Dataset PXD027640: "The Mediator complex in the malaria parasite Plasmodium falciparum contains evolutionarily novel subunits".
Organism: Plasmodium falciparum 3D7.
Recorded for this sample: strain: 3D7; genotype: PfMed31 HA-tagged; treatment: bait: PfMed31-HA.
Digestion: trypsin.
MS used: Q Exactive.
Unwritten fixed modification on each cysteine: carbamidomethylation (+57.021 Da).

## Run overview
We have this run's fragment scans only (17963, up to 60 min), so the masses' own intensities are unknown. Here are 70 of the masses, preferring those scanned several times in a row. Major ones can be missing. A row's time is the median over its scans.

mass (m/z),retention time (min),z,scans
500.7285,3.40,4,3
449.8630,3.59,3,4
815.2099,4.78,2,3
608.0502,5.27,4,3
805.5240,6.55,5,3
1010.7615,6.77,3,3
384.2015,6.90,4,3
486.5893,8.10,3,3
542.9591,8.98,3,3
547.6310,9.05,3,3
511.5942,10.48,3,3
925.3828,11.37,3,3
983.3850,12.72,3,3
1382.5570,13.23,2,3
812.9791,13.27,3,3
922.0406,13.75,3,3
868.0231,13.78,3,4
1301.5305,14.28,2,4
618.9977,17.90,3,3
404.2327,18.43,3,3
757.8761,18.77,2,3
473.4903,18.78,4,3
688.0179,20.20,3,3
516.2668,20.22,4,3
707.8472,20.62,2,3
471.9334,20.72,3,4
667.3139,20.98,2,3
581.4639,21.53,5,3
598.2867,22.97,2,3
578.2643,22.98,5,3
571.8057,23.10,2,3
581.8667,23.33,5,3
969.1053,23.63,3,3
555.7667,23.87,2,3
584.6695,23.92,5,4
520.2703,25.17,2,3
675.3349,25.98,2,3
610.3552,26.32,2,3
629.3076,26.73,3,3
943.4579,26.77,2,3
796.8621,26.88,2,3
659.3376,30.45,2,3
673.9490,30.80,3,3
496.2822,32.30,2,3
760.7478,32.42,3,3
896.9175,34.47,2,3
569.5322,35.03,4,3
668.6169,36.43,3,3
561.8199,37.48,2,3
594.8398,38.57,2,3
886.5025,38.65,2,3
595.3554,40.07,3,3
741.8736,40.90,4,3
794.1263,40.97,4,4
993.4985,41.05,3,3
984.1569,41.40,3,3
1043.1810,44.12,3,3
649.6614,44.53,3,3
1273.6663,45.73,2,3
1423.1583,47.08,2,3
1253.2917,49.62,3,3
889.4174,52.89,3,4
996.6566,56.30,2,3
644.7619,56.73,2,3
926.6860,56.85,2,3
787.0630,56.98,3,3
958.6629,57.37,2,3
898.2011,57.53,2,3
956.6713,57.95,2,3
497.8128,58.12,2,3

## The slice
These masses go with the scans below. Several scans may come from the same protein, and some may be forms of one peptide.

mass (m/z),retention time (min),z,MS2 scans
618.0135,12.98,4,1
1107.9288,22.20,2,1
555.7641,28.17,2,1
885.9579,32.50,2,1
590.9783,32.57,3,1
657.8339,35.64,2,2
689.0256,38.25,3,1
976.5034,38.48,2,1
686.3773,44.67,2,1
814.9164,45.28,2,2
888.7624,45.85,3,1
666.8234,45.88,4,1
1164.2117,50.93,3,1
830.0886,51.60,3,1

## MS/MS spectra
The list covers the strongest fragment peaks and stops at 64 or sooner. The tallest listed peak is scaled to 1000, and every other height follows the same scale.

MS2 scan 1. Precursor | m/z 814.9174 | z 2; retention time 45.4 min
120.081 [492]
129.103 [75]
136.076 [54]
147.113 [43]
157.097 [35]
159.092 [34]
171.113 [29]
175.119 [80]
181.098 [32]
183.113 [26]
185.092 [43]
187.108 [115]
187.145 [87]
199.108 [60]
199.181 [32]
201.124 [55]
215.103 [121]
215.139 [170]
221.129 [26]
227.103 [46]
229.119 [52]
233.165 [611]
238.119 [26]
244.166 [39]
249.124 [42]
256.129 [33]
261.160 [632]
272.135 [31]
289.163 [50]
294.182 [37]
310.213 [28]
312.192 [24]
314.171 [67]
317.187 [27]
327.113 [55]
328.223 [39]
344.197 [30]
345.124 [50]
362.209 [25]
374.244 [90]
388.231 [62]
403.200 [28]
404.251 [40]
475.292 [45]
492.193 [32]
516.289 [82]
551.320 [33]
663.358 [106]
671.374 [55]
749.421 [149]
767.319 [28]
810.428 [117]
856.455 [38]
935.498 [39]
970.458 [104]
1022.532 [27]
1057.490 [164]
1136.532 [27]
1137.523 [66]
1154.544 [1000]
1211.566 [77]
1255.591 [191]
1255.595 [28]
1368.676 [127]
Putative peptide: FLLTPSCFFQVNR, 0.99
Protein: RNA (Uracil-5-)methyltransferase, putative (PF3D7_1133800, Q8II27)
Ion assignments: {"175.119": "y(1)", "289.163": "y(2)", "388.231": "y(3)", "516.289": "y(4)", "663.358": "y(5)", "810.428": "y(6)", "970.458": "y(7)", "1057.490": "y(8)", "1154.544": "y(9)", "1255.591": "y(10)", "1368.676": "y(11)", "261.160": "b(2)", "374.244": "b(3)", "475.292": "b(4)", "272.135": "y(2)-17", "1136.532": "y(9)-18", "1137.523": "y(9)-17", "233.165": "a(2)", "157.097": "internal PS-28", "171.113": "internal TP-28", "181.098": "internal TP-18", "185.092": "internal PS", "187.145": "internal LT-28", "199.108": "internal TP", "215.139": "internal LT", "294.182": "internal LTP-18", "310.213": "internal LLT-18", "312.192": "internal LTP", "327.113": "internal PSC-18", "328.223": "internal LLT", "345.124": "internal PSC", "492.193": "internal PSCF", "767.319": "internal PSCFFQ", "120.081": "imm. F"}
Further peaks fit a co-eluting peptide: LDSGSFSWPTFGISK [z=2] - y(1) 147.113, b(2) 229.119, y(4) 404.251, y(5) 551.320, y(7) 749.421, y(8) 935.498, y(9) 1022.532

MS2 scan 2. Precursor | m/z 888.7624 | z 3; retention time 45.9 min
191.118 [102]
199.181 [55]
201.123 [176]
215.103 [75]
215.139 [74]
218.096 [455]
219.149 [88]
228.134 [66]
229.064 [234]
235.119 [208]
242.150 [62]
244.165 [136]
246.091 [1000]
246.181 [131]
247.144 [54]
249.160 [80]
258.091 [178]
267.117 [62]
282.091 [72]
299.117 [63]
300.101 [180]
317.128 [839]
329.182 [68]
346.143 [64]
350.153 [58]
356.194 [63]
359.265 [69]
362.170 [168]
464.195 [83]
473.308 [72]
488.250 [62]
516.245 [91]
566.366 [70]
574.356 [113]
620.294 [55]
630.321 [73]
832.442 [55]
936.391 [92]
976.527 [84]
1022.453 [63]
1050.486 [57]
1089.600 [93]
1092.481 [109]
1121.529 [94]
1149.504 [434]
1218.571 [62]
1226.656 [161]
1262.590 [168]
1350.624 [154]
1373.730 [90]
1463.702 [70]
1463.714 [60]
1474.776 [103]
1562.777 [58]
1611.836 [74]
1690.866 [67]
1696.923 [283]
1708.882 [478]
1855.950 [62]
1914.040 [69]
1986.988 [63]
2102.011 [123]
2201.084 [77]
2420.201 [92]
Putative peptide: NMAFVDMFPHTFHLECITNIVK, 0.99
Protein: RNA (Uracil-5-)methyltransferase, putative (PF3D7_1133800, Q8II27)
Ion assignments: {"246.181": "y(2)", "359.265": "y(3)", "473.308": "y(4)", "574.356": "y(5)", "1089.600": "y(9)", "1226.656": "y(10)", "1373.730": "y(11)", "1474.776": "y(12)", "1611.836": "y(13)", "1708.882": "y(14)", "1855.950": "y(15)", "1986.988": "y(16)", "2102.011": "y(17)", "2201.084": "y(18)", "246.091": "b(2)", "317.128": "b(3)", "464.195": "b(4)", "1690.866": "y(14)-18", "229.064": "b(2)-17", "299.117": "b(3)-18", "300.101": "b(3)-17", "218.096": "a(2)", "215.103": "internal VD", "215.139": "internal IT", "219.149": "internal FV-28", "228.134": "internal NI", "235.119": "internal PH", "247.144": "internal FV", "329.182": "internal ITN", "346.143": "internal VDM", "350.153": "internal MAF", "362.170": "internal FVD", "516.245": "internal LECI", "620.294": "internal PHTFH"}

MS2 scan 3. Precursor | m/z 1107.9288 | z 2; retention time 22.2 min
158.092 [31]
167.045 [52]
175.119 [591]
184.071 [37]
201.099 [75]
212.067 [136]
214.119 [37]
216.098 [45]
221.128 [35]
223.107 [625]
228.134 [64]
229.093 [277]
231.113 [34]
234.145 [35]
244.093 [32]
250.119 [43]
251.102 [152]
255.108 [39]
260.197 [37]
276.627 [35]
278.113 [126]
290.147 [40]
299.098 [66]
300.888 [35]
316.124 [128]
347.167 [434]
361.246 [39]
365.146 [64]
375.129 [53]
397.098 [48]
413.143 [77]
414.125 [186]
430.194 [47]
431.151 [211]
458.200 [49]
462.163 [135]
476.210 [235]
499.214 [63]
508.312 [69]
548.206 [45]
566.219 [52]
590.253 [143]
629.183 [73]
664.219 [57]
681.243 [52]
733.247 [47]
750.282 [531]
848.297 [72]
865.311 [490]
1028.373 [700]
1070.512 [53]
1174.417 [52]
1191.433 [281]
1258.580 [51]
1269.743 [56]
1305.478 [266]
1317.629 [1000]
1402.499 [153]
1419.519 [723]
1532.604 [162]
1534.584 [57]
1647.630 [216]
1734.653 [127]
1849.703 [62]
Putative peptide: SYNNSDINNYYDCNEGDR via the M+2 peak, 0.99
Protein: RNA (Uracil-5-)methyltransferase, putative (PF3D7_1133800, Q8II27)
Ion assignments: {"175.119": "y(1)", "290.147": "y(2)", "347.167": "y(3)", "476.210": "y(4)", "590.253": "y(5)", "750.282": "y(6)", "865.311": "y(7)", "1028.373": "y(8)", "1191.433": "y(9)", "1305.478": "y(10)", "1419.519": "y(11)", "1532.604": "y(12)", "1647.630": "y(13)", "1734.653": "y(14)", "251.102": "b(2)", "365.146": "b(3)", "566.219": "b(5)", "681.243": "b(6)", "158.092": "y(1)-17", "458.200": "y(4)-18", "1174.417": "y(9)-17", "1402.499": "y(11)-17", "462.163": "b(4)-17", "548.206": "b(5)-18", "664.219": "b(6)-17", "223.107": "a(2)", "201.099": "internal NN-28", "216.098": "internal NE-28", "228.134": "internal IN", "229.093": "internal NN", "244.093": "internal NE", "250.119": "internal YN-28", "278.113": "internal YN", "316.124": "internal NNS", "430.194": "internal NSDI", "431.151": "internal NNSD"}

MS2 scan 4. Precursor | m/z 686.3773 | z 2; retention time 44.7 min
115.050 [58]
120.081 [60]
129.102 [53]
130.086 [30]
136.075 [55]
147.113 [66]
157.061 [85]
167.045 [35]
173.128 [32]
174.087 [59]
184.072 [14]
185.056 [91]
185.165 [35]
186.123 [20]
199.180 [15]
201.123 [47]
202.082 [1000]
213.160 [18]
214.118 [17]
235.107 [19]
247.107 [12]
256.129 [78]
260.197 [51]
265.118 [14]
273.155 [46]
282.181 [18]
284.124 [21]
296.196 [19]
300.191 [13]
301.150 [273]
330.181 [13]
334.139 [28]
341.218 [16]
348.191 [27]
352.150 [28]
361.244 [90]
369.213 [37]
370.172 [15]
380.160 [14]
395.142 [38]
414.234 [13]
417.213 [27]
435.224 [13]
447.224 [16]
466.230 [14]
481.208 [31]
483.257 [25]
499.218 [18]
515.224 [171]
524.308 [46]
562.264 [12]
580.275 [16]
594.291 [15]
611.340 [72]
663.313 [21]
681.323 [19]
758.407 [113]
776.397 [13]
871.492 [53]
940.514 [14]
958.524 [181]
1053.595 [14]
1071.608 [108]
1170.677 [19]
Putative peptide: SNVLSIFSYTLK, 0.99
Protein: RNA (Uracil-5-)methyltransferase, putative (PF3D7_1133800, Q8II27)
Ion assignments: {"147.113": "y(1)", "260.197": "y(2)", "361.244": "y(3)", "524.308": "y(4)", "611.340": "y(5)", "758.407": "y(6)", "871.492": "y(7)", "958.524": "y(8)", "1071.608": "y(9)", "1170.677": "y(10)", "202.082": "b(2)", "301.150": "b(3)", "414.234": "b(4)", "129.102": "y(1)-18", "130.086": "y(1)-17", "940.514": "y(8)-18", "1053.595": "y(9)-18", "184.072": "b(2)-18", "185.056": "b(2)-17", "284.124": "b(3)-17", "483.257": "b(5)-18", "174.087": "a(2)", "273.155": "a(3)", "173.128": "internal LS-28", "185.165": "internal VL-28", "186.123": "internal NV-28", "201.123": "internal LS", "213.160": "internal VL", "214.118": "internal NV", "235.107": "internal FS", "247.107": "internal YT-18", "265.118": "internal YT", "282.181": "internal VLS-18", "300.191": "internal VLS", "330.181": "internal SIF-18", "334.139": "internal SYT-18", "348.191": "internal SIF", "352.150": "internal SYT", "435.224": "internal SIFS", "499.218": "internal FSYT", "120.081": "imm. F", "136.075": "imm. Y"}

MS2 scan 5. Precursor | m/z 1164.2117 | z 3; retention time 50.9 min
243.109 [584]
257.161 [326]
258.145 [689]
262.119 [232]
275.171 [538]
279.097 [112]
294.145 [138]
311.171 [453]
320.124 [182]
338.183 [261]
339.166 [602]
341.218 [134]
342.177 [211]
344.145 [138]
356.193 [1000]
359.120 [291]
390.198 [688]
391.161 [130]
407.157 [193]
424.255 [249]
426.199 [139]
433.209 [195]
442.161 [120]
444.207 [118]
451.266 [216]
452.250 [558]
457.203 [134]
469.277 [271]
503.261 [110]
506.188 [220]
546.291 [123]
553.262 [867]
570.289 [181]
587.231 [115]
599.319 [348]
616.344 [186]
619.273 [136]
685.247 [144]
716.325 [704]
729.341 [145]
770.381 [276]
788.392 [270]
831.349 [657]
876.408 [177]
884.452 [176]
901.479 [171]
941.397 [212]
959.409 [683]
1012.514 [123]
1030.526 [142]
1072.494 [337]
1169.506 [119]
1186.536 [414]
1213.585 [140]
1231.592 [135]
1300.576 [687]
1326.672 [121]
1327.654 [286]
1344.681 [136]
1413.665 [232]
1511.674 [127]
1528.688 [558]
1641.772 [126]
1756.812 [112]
Putative peptide: QNILFGDIESNIFNEDIDLNNIQDYYDQK, 0.99
Protein: RNA (Uracil-5-)methyltransferase, putative (PF3D7_1133800, Q8II27)
Ion assignments: {"275.171": "y(2)", "390.198": "y(3)", "553.262": "y(4)", "716.325": "y(5)", "831.349": "y(6)", "959.409": "y(7)", "1072.494": "y(8)", "1186.536": "y(9)", "1300.576": "y(10)", "1413.665": "y(11)", "1528.688": "y(12)", "1641.772": "y(13)", "1756.812": "y(14)", "1511.674": "y(25)(2+)", "243.109": "b(2)", "356.193": "b(3)", "469.277": "b(4)", "616.344": "b(5)", "788.392": "b(7)", "901.479": "b(8)", "1030.526": "b(9)", "1231.592": "b(11)", "1344.681": "b(12)", "257.161": "y(2)-18", "258.145": "y(2)-17", "941.397": "y(7)-18", "1169.506": "y(9)-17", "338.183": "b(3)-18", "339.166": "b(3)-17", "451.266": "b(4)-18", "452.250": "b(4)-17", "599.319": "b(5)-17", "770.381": "b(7)-18", "884.452": "b(8)-17", "1012.514": "b(9)-18", "1213.585": "b(11)-18", "1326.672": "b(12)-18", "1327.654": "b(12)-17", "262.119": "internal FN", "279.097": "internal DY", "320.124": "internal FGD", "341.218": "internal NIL", "342.177": "internal LNN", "344.145": "internal DID", "359.120": "internal NED", "391.161": "internal FNE", "407.157": "internal QDY", "433.209": "internal LFGD", "442.161": "internal DYY", "444.207": "internal IESN", "457.203": "internal DLNN", "506.188": "internal FNED"}

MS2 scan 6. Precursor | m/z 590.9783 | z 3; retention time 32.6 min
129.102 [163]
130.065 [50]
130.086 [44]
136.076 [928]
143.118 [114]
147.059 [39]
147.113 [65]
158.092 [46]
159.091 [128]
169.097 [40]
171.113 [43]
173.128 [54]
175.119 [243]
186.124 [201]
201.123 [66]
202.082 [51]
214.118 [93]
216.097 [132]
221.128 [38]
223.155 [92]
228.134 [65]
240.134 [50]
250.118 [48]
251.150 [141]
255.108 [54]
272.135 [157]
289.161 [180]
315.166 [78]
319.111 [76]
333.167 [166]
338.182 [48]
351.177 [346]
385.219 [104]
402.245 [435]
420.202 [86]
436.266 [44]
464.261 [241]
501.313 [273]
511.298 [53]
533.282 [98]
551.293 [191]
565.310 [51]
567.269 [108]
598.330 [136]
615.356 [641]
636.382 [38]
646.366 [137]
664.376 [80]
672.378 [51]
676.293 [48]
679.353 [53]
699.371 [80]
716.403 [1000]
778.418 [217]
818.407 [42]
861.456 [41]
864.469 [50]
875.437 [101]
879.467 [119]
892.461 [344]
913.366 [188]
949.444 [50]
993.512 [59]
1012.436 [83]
Putative peptide: NVHLSLNNYTNVLNR, 0.99
Protein: RNA (Uracil-5-)methyltransferase, putative (PF3D7_1133800, Q8II27)
Ion assignments: {"175.119": "y(1)", "289.161": "y(2)", "402.245": "y(3)", "501.313": "y(4)", "615.356": "y(5)", "716.403": "y(6)", "879.467": "y(7)", "993.512": "y(8)", "214.118": "b(2)", "351.177": "b(3)", "464.261": "b(4)", "551.293": "b(5)", "664.376": "b(6)", "778.418": "b(7)", "892.461": "b(8)", "158.092": "y(1)-17", "272.135": "y(2)-17", "385.219": "y(3)-17", "598.330": "y(5)-17", "699.371": "y(6)-17", "861.456": "y(7)-18", "333.167": "b(3)-18", "533.282": "b(5)-18", "646.366": "b(6)-18", "875.437": "b(8)-17", "186.124": "a(2)", "436.266": "a(4)", "636.382": "a(6)", "864.469": "a(8)", "173.128": "internal LS-28", "201.123": "internal LS", "216.097": "internal TN", "223.155": "internal HL-28", "228.134": "internal LN", "251.150": "internal HL", "315.166": "internal SLN", "338.182": "internal HLS", "136.076": "imm. Y"}

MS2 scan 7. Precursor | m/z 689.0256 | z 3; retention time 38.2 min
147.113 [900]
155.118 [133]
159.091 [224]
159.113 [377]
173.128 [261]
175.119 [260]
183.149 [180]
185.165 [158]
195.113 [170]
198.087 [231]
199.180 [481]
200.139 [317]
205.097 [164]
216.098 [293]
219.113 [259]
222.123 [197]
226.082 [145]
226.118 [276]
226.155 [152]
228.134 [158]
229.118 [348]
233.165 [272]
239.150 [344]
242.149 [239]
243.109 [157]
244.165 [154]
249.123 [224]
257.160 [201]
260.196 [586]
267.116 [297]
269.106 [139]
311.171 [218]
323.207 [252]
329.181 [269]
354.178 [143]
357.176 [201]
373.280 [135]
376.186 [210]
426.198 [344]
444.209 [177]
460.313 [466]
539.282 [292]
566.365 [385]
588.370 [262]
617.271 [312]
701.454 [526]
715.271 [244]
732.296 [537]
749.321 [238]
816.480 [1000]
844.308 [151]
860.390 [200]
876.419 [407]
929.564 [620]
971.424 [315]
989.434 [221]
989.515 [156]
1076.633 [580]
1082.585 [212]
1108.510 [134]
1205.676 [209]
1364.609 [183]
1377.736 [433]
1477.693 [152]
Putative peptide: KQNMDDKEFLDLQSIIK, 0.99
Protein: RNA (Uracil-5-)methyltransferase, putative (PF3D7_1133800, Q8II27)
Ion assignments: {"147.113": "y(1)", "260.196": "y(2)", "373.280": "y(3)", "460.313": "y(4)", "588.370": "y(5)", "701.454": "y(6)", "816.480": "y(7)", "929.564": "y(8)", "1076.633": "y(9)", "1205.676": "y(10)", "257.160": "b(2)", "617.271": "b(5)", "732.296": "b(6)", "860.390": "b(7)", "989.434": "b(8)", "1364.609": "b(11)", "1477.693": "b(12)", "239.150": "b(2)-18", "354.178": "b(3)-17", "243.109": "b(4)-17(2+)", "715.271": "b(6)-17", "971.424": "b(8)-18", "198.087": "internal QS-18", "216.098": "internal QS", "229.118": "internal LD", "242.149": "internal LQ", "311.171": "internal LQS-18", "329.181": "internal LQS", "357.176": "internal DLQ", "376.186": "internal FLD", "444.209": "internal DLQS"}

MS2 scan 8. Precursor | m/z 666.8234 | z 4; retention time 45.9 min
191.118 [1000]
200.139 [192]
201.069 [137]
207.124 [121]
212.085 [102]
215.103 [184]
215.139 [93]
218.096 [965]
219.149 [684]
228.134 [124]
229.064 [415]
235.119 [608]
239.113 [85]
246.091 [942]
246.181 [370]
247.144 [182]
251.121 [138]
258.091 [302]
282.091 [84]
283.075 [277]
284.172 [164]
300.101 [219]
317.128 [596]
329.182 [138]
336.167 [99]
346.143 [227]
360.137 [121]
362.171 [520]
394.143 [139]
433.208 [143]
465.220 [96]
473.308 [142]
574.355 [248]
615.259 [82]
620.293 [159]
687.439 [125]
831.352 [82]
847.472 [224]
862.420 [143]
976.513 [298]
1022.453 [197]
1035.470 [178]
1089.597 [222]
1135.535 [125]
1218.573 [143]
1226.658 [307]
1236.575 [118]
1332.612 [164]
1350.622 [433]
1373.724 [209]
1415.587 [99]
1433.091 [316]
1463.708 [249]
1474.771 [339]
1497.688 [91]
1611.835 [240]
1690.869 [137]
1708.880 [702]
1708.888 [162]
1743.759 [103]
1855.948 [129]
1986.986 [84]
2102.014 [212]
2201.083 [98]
The same neutral mass as scan 2, at another charge and at about the same time. The peaks in common include that scan's y(11), y(12), y(13), y(14), y(15), y(16), y(17) and y(18).
Putative peptide: NMAFVDMFPHTFHLECITNIVK, 0.99
Protein: RNA (Uracil-5-)methyltransferase, putative (PF3D7_1133800, Q8II27)
Ion assignments: {"246.181": "y(2)", "473.308": "y(4)", "574.355": "y(5)", "687.439": "y(6)", "847.472": "y(7)", "976.513": "y(8)", "1089.597": "y(9)", "1226.658": "y(10)", "1373.724": "y(11)", "1474.771": "y(12)", "1611.835": "y(13)", "1708.880": "y(14)", "1855.948": "y(15)", "1986.986": "y(16)", "2102.014": "y(17)", "2201.083": "y(18)", "246.091": "b(2)", "317.128": "b(3)", "1690.869": "y(14)-18", "229.064": "b(2)-17", "300.101": "b(3)-17", "218.096": "a(2)", "200.139": "internal NI-28", "207.124": "internal PH-28", "215.103": "internal VD", "215.139": "internal IT", "219.149": "internal FV-28", "228.134": "internal NI", "235.119": "internal PH", "239.113": "internal HT", "247.144": "internal FV", "329.182": "internal ITN", "336.167": "internal PHT", "346.143": "internal VDM", "362.171": "internal FVD", "394.143": "internal DMF", "433.208": "internal AFVD", "620.293": "internal PHTFH"}

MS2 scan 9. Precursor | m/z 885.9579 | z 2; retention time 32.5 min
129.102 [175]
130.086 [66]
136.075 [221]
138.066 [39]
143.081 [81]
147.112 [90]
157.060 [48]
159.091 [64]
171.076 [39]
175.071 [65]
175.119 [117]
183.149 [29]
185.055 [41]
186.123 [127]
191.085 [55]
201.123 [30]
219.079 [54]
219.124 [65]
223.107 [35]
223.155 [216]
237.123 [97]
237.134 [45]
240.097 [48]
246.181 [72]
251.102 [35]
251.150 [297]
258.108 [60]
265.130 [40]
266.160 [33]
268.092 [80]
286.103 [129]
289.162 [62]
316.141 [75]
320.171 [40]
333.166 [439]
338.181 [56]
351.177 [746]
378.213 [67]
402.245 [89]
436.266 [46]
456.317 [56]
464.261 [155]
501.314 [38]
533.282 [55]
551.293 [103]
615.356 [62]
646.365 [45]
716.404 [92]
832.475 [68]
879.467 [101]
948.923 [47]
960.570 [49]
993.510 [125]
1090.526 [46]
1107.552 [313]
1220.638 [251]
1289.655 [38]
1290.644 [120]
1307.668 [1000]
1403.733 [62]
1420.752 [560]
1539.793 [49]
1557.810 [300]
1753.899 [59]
The same neutral mass as scan 6, in a different charge state and at about the same time. The peaks in common include that scan's y(1), y(2), y(3), y(4), y(5), y(6), y(7) and y(8).
Putative peptide: NVHLSLNNYTNVLNR, 0.90
Protein: RNA (Uracil-5-)methyltransferase, putative (PF3D7_1133800, Q8II27)
Ion assignments: {"175.119": "y(1)", "289.162": "y(2)", "402.245": "y(3)", "501.314": "y(4)", "615.356": "y(5)", "716.404": "y(6)", "879.467": "y(7)", "993.510": "y(8)", "1107.552": "y(9)", "1220.638": "y(10)", "1307.668": "y(11)", "1420.752": "y(12)", "1557.810": "y(13)", "351.177": "b(3)", "464.261": "b(4)", "551.293": "b(5)", "1090.526": "y(9)-17", "1289.655": "y(11)-18", "1290.644": "y(11)-17", "1403.733": "y(12)-17", "1539.793": "y(13)-18", "333.166": "b(3)-18", "533.282": "b(5)-18", "646.365": "b(6)-18", "186.123": "a(2)", "436.266": "a(4)", "201.123": "internal LS", "223.155": "internal HL-28", "237.134": "internal VH", "251.150": "internal HL", "320.171": "internal HLS-18", "338.181": "internal HLS", "136.075": "imm. Y"}

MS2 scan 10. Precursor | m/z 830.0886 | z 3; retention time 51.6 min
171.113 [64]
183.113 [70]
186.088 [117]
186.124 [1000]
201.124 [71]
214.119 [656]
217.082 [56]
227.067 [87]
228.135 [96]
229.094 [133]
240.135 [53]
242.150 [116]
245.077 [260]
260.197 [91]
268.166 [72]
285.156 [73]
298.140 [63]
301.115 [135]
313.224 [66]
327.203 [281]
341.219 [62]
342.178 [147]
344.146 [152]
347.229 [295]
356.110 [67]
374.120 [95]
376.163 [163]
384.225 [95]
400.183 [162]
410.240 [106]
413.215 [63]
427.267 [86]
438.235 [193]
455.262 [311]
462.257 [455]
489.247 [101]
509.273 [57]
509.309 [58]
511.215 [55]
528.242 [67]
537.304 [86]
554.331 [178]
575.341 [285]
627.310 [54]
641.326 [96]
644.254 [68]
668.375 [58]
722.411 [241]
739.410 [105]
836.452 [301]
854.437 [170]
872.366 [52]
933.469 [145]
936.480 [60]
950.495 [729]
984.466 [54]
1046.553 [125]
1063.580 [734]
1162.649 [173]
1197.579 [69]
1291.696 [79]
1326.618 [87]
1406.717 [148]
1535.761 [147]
Putative peptide: NVLGAVNADVEDEVLNNFIDSLK, 0.99
Protein: Large ribosomal subunit protein P2 (MAL3P3.19, O00806)
Ion assignments: {"260.197": "y(2)", "347.229": "y(3)", "462.257": "y(4)", "575.341": "y(5)", "722.411": "y(6)", "836.452": "y(7)", "950.495": "y(8)", "1063.580": "y(9)", "1162.649": "y(10)", "1291.696": "y(11)", "1406.717": "y(12)", "1535.761": "y(13)", "214.119": "b(2)", "327.203": "b(3)", "384.225": "b(4)", "455.262": "b(5)", "554.331": "b(6)", "668.375": "b(7)", "739.410": "b(8)", "854.437": "b(9)", "1197.579": "b(12)", "1326.618": "b(13)", "933.469": "y(8)-17", "1046.553": "y(9)-17", "438.235": "b(5)-17", "537.304": "b(6)-17", "936.480": "b(10)-17", "186.124": "a(2)", "427.267": "a(5)", "171.113": "internal LG", "183.113": "internal SL-18", "186.088": "internal NA", "201.124": "internal SL", "217.082": "internal ED-28", "227.067": "internal ED-18", "228.135": "internal LN", "229.094": "internal NN", "242.150": "internal LGA", "245.077": "internal ED", "285.156": "internal AVN", "301.115": "internal NAD", "341.219": "internal VLGA", "342.178": "internal LNN", "344.146": "internal DVE", "356.110": "internal EDE-18", "374.120": "internal EDE", "376.163": "internal NNF", "400.183": "internal VNAD", "489.247": "internal LNNF"}

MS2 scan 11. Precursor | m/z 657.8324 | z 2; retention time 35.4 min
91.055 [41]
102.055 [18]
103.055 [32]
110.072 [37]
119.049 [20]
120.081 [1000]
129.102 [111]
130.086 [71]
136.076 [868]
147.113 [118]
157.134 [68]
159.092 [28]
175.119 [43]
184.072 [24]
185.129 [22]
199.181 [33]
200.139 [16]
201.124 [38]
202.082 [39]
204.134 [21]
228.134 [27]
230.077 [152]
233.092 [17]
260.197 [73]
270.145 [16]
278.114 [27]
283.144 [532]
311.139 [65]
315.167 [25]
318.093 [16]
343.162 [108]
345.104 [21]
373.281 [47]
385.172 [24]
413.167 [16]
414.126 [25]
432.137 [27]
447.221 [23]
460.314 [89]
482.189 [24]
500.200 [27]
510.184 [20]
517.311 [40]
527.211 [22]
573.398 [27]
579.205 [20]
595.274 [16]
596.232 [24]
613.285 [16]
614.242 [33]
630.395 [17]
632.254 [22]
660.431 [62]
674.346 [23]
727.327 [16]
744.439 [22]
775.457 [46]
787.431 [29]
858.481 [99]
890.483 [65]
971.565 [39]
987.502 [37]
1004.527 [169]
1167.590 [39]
Putative peptide: FYNDDSLSLIK, 0.99
Protein: RNA (Uracil-5-)methyltransferase, putative (PF3D7_1133800, Q8II27)
Ion assignments: {"147.113": "y(1)", "260.197": "y(2)", "373.281": "y(3)", "460.314": "y(4)", "573.398": "y(5)", "660.431": "y(6)", "775.457": "y(7)", "890.483": "y(8)", "1004.527": "y(9)", "1167.590": "y(10)", "311.139": "b(2)", "129.102": "y(1)-18", "130.086": "y(1)-17", "987.502": "y(9)-17", "283.144": "a(2)", "201.124": "internal SL", "202.082": "internal ND-28", "230.077": "internal ND", "278.114": "internal YN", "318.093": "internal DDS", "345.104": "internal NDD", "432.137": "internal NDDS", "120.081": "imm. F", "136.076": "imm. Y"}

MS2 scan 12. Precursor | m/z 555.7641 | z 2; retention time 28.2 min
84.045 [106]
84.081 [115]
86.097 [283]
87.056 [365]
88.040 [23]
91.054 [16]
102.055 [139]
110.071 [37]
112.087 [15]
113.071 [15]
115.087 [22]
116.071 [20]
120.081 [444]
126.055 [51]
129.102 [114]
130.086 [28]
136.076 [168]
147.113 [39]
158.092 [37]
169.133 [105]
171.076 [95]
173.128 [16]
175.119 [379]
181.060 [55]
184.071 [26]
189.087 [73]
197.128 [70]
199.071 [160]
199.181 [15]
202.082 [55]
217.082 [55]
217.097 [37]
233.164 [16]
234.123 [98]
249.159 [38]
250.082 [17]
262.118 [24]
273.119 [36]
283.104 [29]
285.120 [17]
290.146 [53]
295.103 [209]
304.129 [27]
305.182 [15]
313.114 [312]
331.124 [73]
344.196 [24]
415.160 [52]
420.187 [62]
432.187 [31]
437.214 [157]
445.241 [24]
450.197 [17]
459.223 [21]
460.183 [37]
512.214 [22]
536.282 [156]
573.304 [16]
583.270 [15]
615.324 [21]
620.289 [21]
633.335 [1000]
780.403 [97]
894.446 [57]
Putative peptide: ESNFPVFDR, 0.99
Protein: RNA (Uracil-5-)methyltransferase, putative (PF3D7_1133800, Q8II27)
Ion assignments: {"175.119": "y(1)", "290.146": "y(2)", "437.214": "y(3)", "536.282": "y(4)", "633.335": "y(5)", "780.403": "y(6)", "894.446": "y(7)", "217.082": "b(2)", "331.124": "b(3)", "158.092": "y(1)-17", "273.119": "y(2)-17", "420.187": "y(3)-17", "615.324": "y(5)-18", "199.071": "b(2)-18", "313.114": "b(3)-18", "460.183": "b(4)-18", "102.055": "a(1)", "189.087": "a(2)", "169.133": "internal PV-28", "184.071": "internal SN-18", "197.128": "internal PV", "202.082": "internal SN", "234.123": "internal NF-28", "262.118": "internal NF", "344.196": "internal FPV", "459.223": "internal PVFD", "84.045": "imm. E-18", "87.056": "imm. N", "88.040": "imm. D", "112.087": "imm. R-17", "120.081": "imm. F"}

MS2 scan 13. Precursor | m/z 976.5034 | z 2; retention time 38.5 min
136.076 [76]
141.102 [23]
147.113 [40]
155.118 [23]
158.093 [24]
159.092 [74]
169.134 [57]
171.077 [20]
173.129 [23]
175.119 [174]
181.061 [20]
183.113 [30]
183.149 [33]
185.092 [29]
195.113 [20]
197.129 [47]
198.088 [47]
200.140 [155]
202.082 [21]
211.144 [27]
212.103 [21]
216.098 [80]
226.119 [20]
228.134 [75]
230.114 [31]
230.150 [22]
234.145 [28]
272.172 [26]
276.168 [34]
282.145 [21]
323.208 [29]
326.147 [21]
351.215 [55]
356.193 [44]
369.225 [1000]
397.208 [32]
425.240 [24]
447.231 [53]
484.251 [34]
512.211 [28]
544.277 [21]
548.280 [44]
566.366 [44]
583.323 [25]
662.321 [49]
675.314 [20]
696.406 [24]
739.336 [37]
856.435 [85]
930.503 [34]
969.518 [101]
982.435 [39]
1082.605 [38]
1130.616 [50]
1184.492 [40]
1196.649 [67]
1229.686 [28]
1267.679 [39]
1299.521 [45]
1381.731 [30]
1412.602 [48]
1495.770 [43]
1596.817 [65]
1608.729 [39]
Putative peptide: NIQTNNANIICIVDPPR, 0.99
Protein: RNA (Uracil-5-)methyltransferase, putative (PF3D7_1133800, Q8II27)
Ion assignments: {"175.119": "y(1)", "272.172": "y(2)", "369.225": "y(3)", "484.251": "y(4)", "583.323": "y(5)", "696.406": "y(6)", "856.435": "y(7)", "969.518": "y(8)", "1082.605": "y(9)", "1196.649": "y(10)", "1267.679": "y(11)", "1381.731": "y(12)", "1495.770": "y(13)", "1596.817": "y(14)", "228.134": "b(2)", "356.193": "b(3)", "158.093": "y(1)-17", "351.215": "y(3)-18", "739.336": "b(7)-17", "200.140": "a(2)", "195.113": "internal PP", "198.088": "internal TN-18", "212.103": "internal QT-18", "216.098": "internal TN", "230.114": "internal QT", "425.240": "internal IVDP"}

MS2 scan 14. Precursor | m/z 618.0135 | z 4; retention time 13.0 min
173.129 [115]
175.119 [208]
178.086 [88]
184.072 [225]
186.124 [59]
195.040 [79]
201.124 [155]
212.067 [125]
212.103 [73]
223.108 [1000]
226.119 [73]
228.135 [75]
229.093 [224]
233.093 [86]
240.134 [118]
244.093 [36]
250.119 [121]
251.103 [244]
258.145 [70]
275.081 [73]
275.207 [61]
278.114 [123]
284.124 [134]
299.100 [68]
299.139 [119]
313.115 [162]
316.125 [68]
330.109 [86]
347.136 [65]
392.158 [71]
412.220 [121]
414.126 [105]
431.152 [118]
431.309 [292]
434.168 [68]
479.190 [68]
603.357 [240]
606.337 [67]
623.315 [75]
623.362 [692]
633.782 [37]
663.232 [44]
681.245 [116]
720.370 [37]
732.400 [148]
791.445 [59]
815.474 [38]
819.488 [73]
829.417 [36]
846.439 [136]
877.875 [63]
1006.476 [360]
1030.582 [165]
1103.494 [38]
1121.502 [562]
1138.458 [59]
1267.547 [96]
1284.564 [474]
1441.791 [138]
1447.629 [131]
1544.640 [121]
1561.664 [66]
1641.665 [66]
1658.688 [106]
Putative peptide: SYNNSDINNYYDCNEGDRKK, 0.99
Protein: RNA (Uracil-5-)methyltransferase, putative (PF3D7_1133800, Q8II27)
Ion assignments: {"275.207": "y(2)", "431.309": "y(3)", "603.357": "y(5)", "732.400": "y(6)", "846.439": "y(7)", "1006.476": "y(8)", "1121.502": "y(9)", "1284.564": "y(10)", "1447.629": "y(11)", "1561.664": "y(12)", "251.103": "b(2)", "479.190": "b(4)", "681.245": "b(6)", "829.417": "y(7)-17", "1103.494": "y(9)-18", "1267.547": "y(10)-17", "633.782": "y(10)-18(2+)", "1544.640": "y(12)-17", "1658.688": "y(13)-17", "233.093": "b(2)-18", "347.136": "b(3)-18", "663.232": "b(6)-18", "223.108": "a(2)", "228.135": "internal IN", "229.093": "internal NN", "244.093": "internal NE", "250.119": "internal YN-28", "275.081": "internal CN", "278.114": "internal YN", "316.125": "internal NNS", "392.158": "internal YNN", "431.152": "internal NNSD"}

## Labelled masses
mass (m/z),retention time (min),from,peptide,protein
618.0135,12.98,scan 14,SYNNSDINNYYDCNEGDRKK,"RNA (Uracil-5-)methyltransferase, putative (Q8II27)"
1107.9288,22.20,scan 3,SYNNSDINNYYDCNEGDR via the M+2 peak,"RNA (Uracil-5-)methyltransferase, putative (Q8II27)"
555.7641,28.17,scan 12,ESNFPVFDR,"RNA (Uracil-5-)methyltransferase, putative (Q8II27)"
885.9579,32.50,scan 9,NVHLSLNNYTNVLNR,"RNA (Uracil-5-)methyltransferase, putative (Q8II27)"
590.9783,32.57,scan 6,NVHLSLNNYTNVLNR,"RNA (Uracil-5-)methyltransferase, putative (Q8II27)"
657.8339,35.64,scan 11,FYNDDSLSLIK,"RNA (Uracil-5-)methyltransferase, putative (Q8II27)"
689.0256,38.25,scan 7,KQNMDDKEFLDLQSIIK,"RNA (Uracil-5-)methyltransferase, putative (Q8II27)"
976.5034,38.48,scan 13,NIQTNNANIICIVDPPR,"RNA (Uracil-5-)methyltransferase, putative (Q8II27)"
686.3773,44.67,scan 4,SNVLSIFSYTLK,"RNA (Uracil-5-)methyltransferase, putative (Q8II27)"
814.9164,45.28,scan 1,FLLTPSCFFQVNR,"RNA (Uracil-5-)methyltransferase, putative (Q8II27)"
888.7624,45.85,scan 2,NMAFVDMFPHTFHLECITNIVK,"RNA (Uracil-5-)methyltransferase, putative (Q8II27)"
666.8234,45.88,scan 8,NMAFVDMFPHTFHLECITNIVK,"RNA (Uracil-5-)methyltransferase, putative (Q8II27)"
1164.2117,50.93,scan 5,QNILFGDIESNIFNEDIDLNNIQDYYDQK,"RNA (Uracil-5-)methyltransferase, putative (Q8II27)"
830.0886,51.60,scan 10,NVLGAVNADVEDEVLNNFIDSLK,MAL3P3.19

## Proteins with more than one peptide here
- Scans 1, 2, 3, 4, 5, 6, 7, 8, 9, 11, 12, 13 and 14: 11 peptides of RNA (Uracil-5-)methyltransferase, putative (PF3D7_1133800, Q8II27). These scans cover residues 85-99, 109-120, 173-183, 245-264, 300-316, 367-395, 560-568, 667-679, 770-786 and 834-855 of its 857 residues.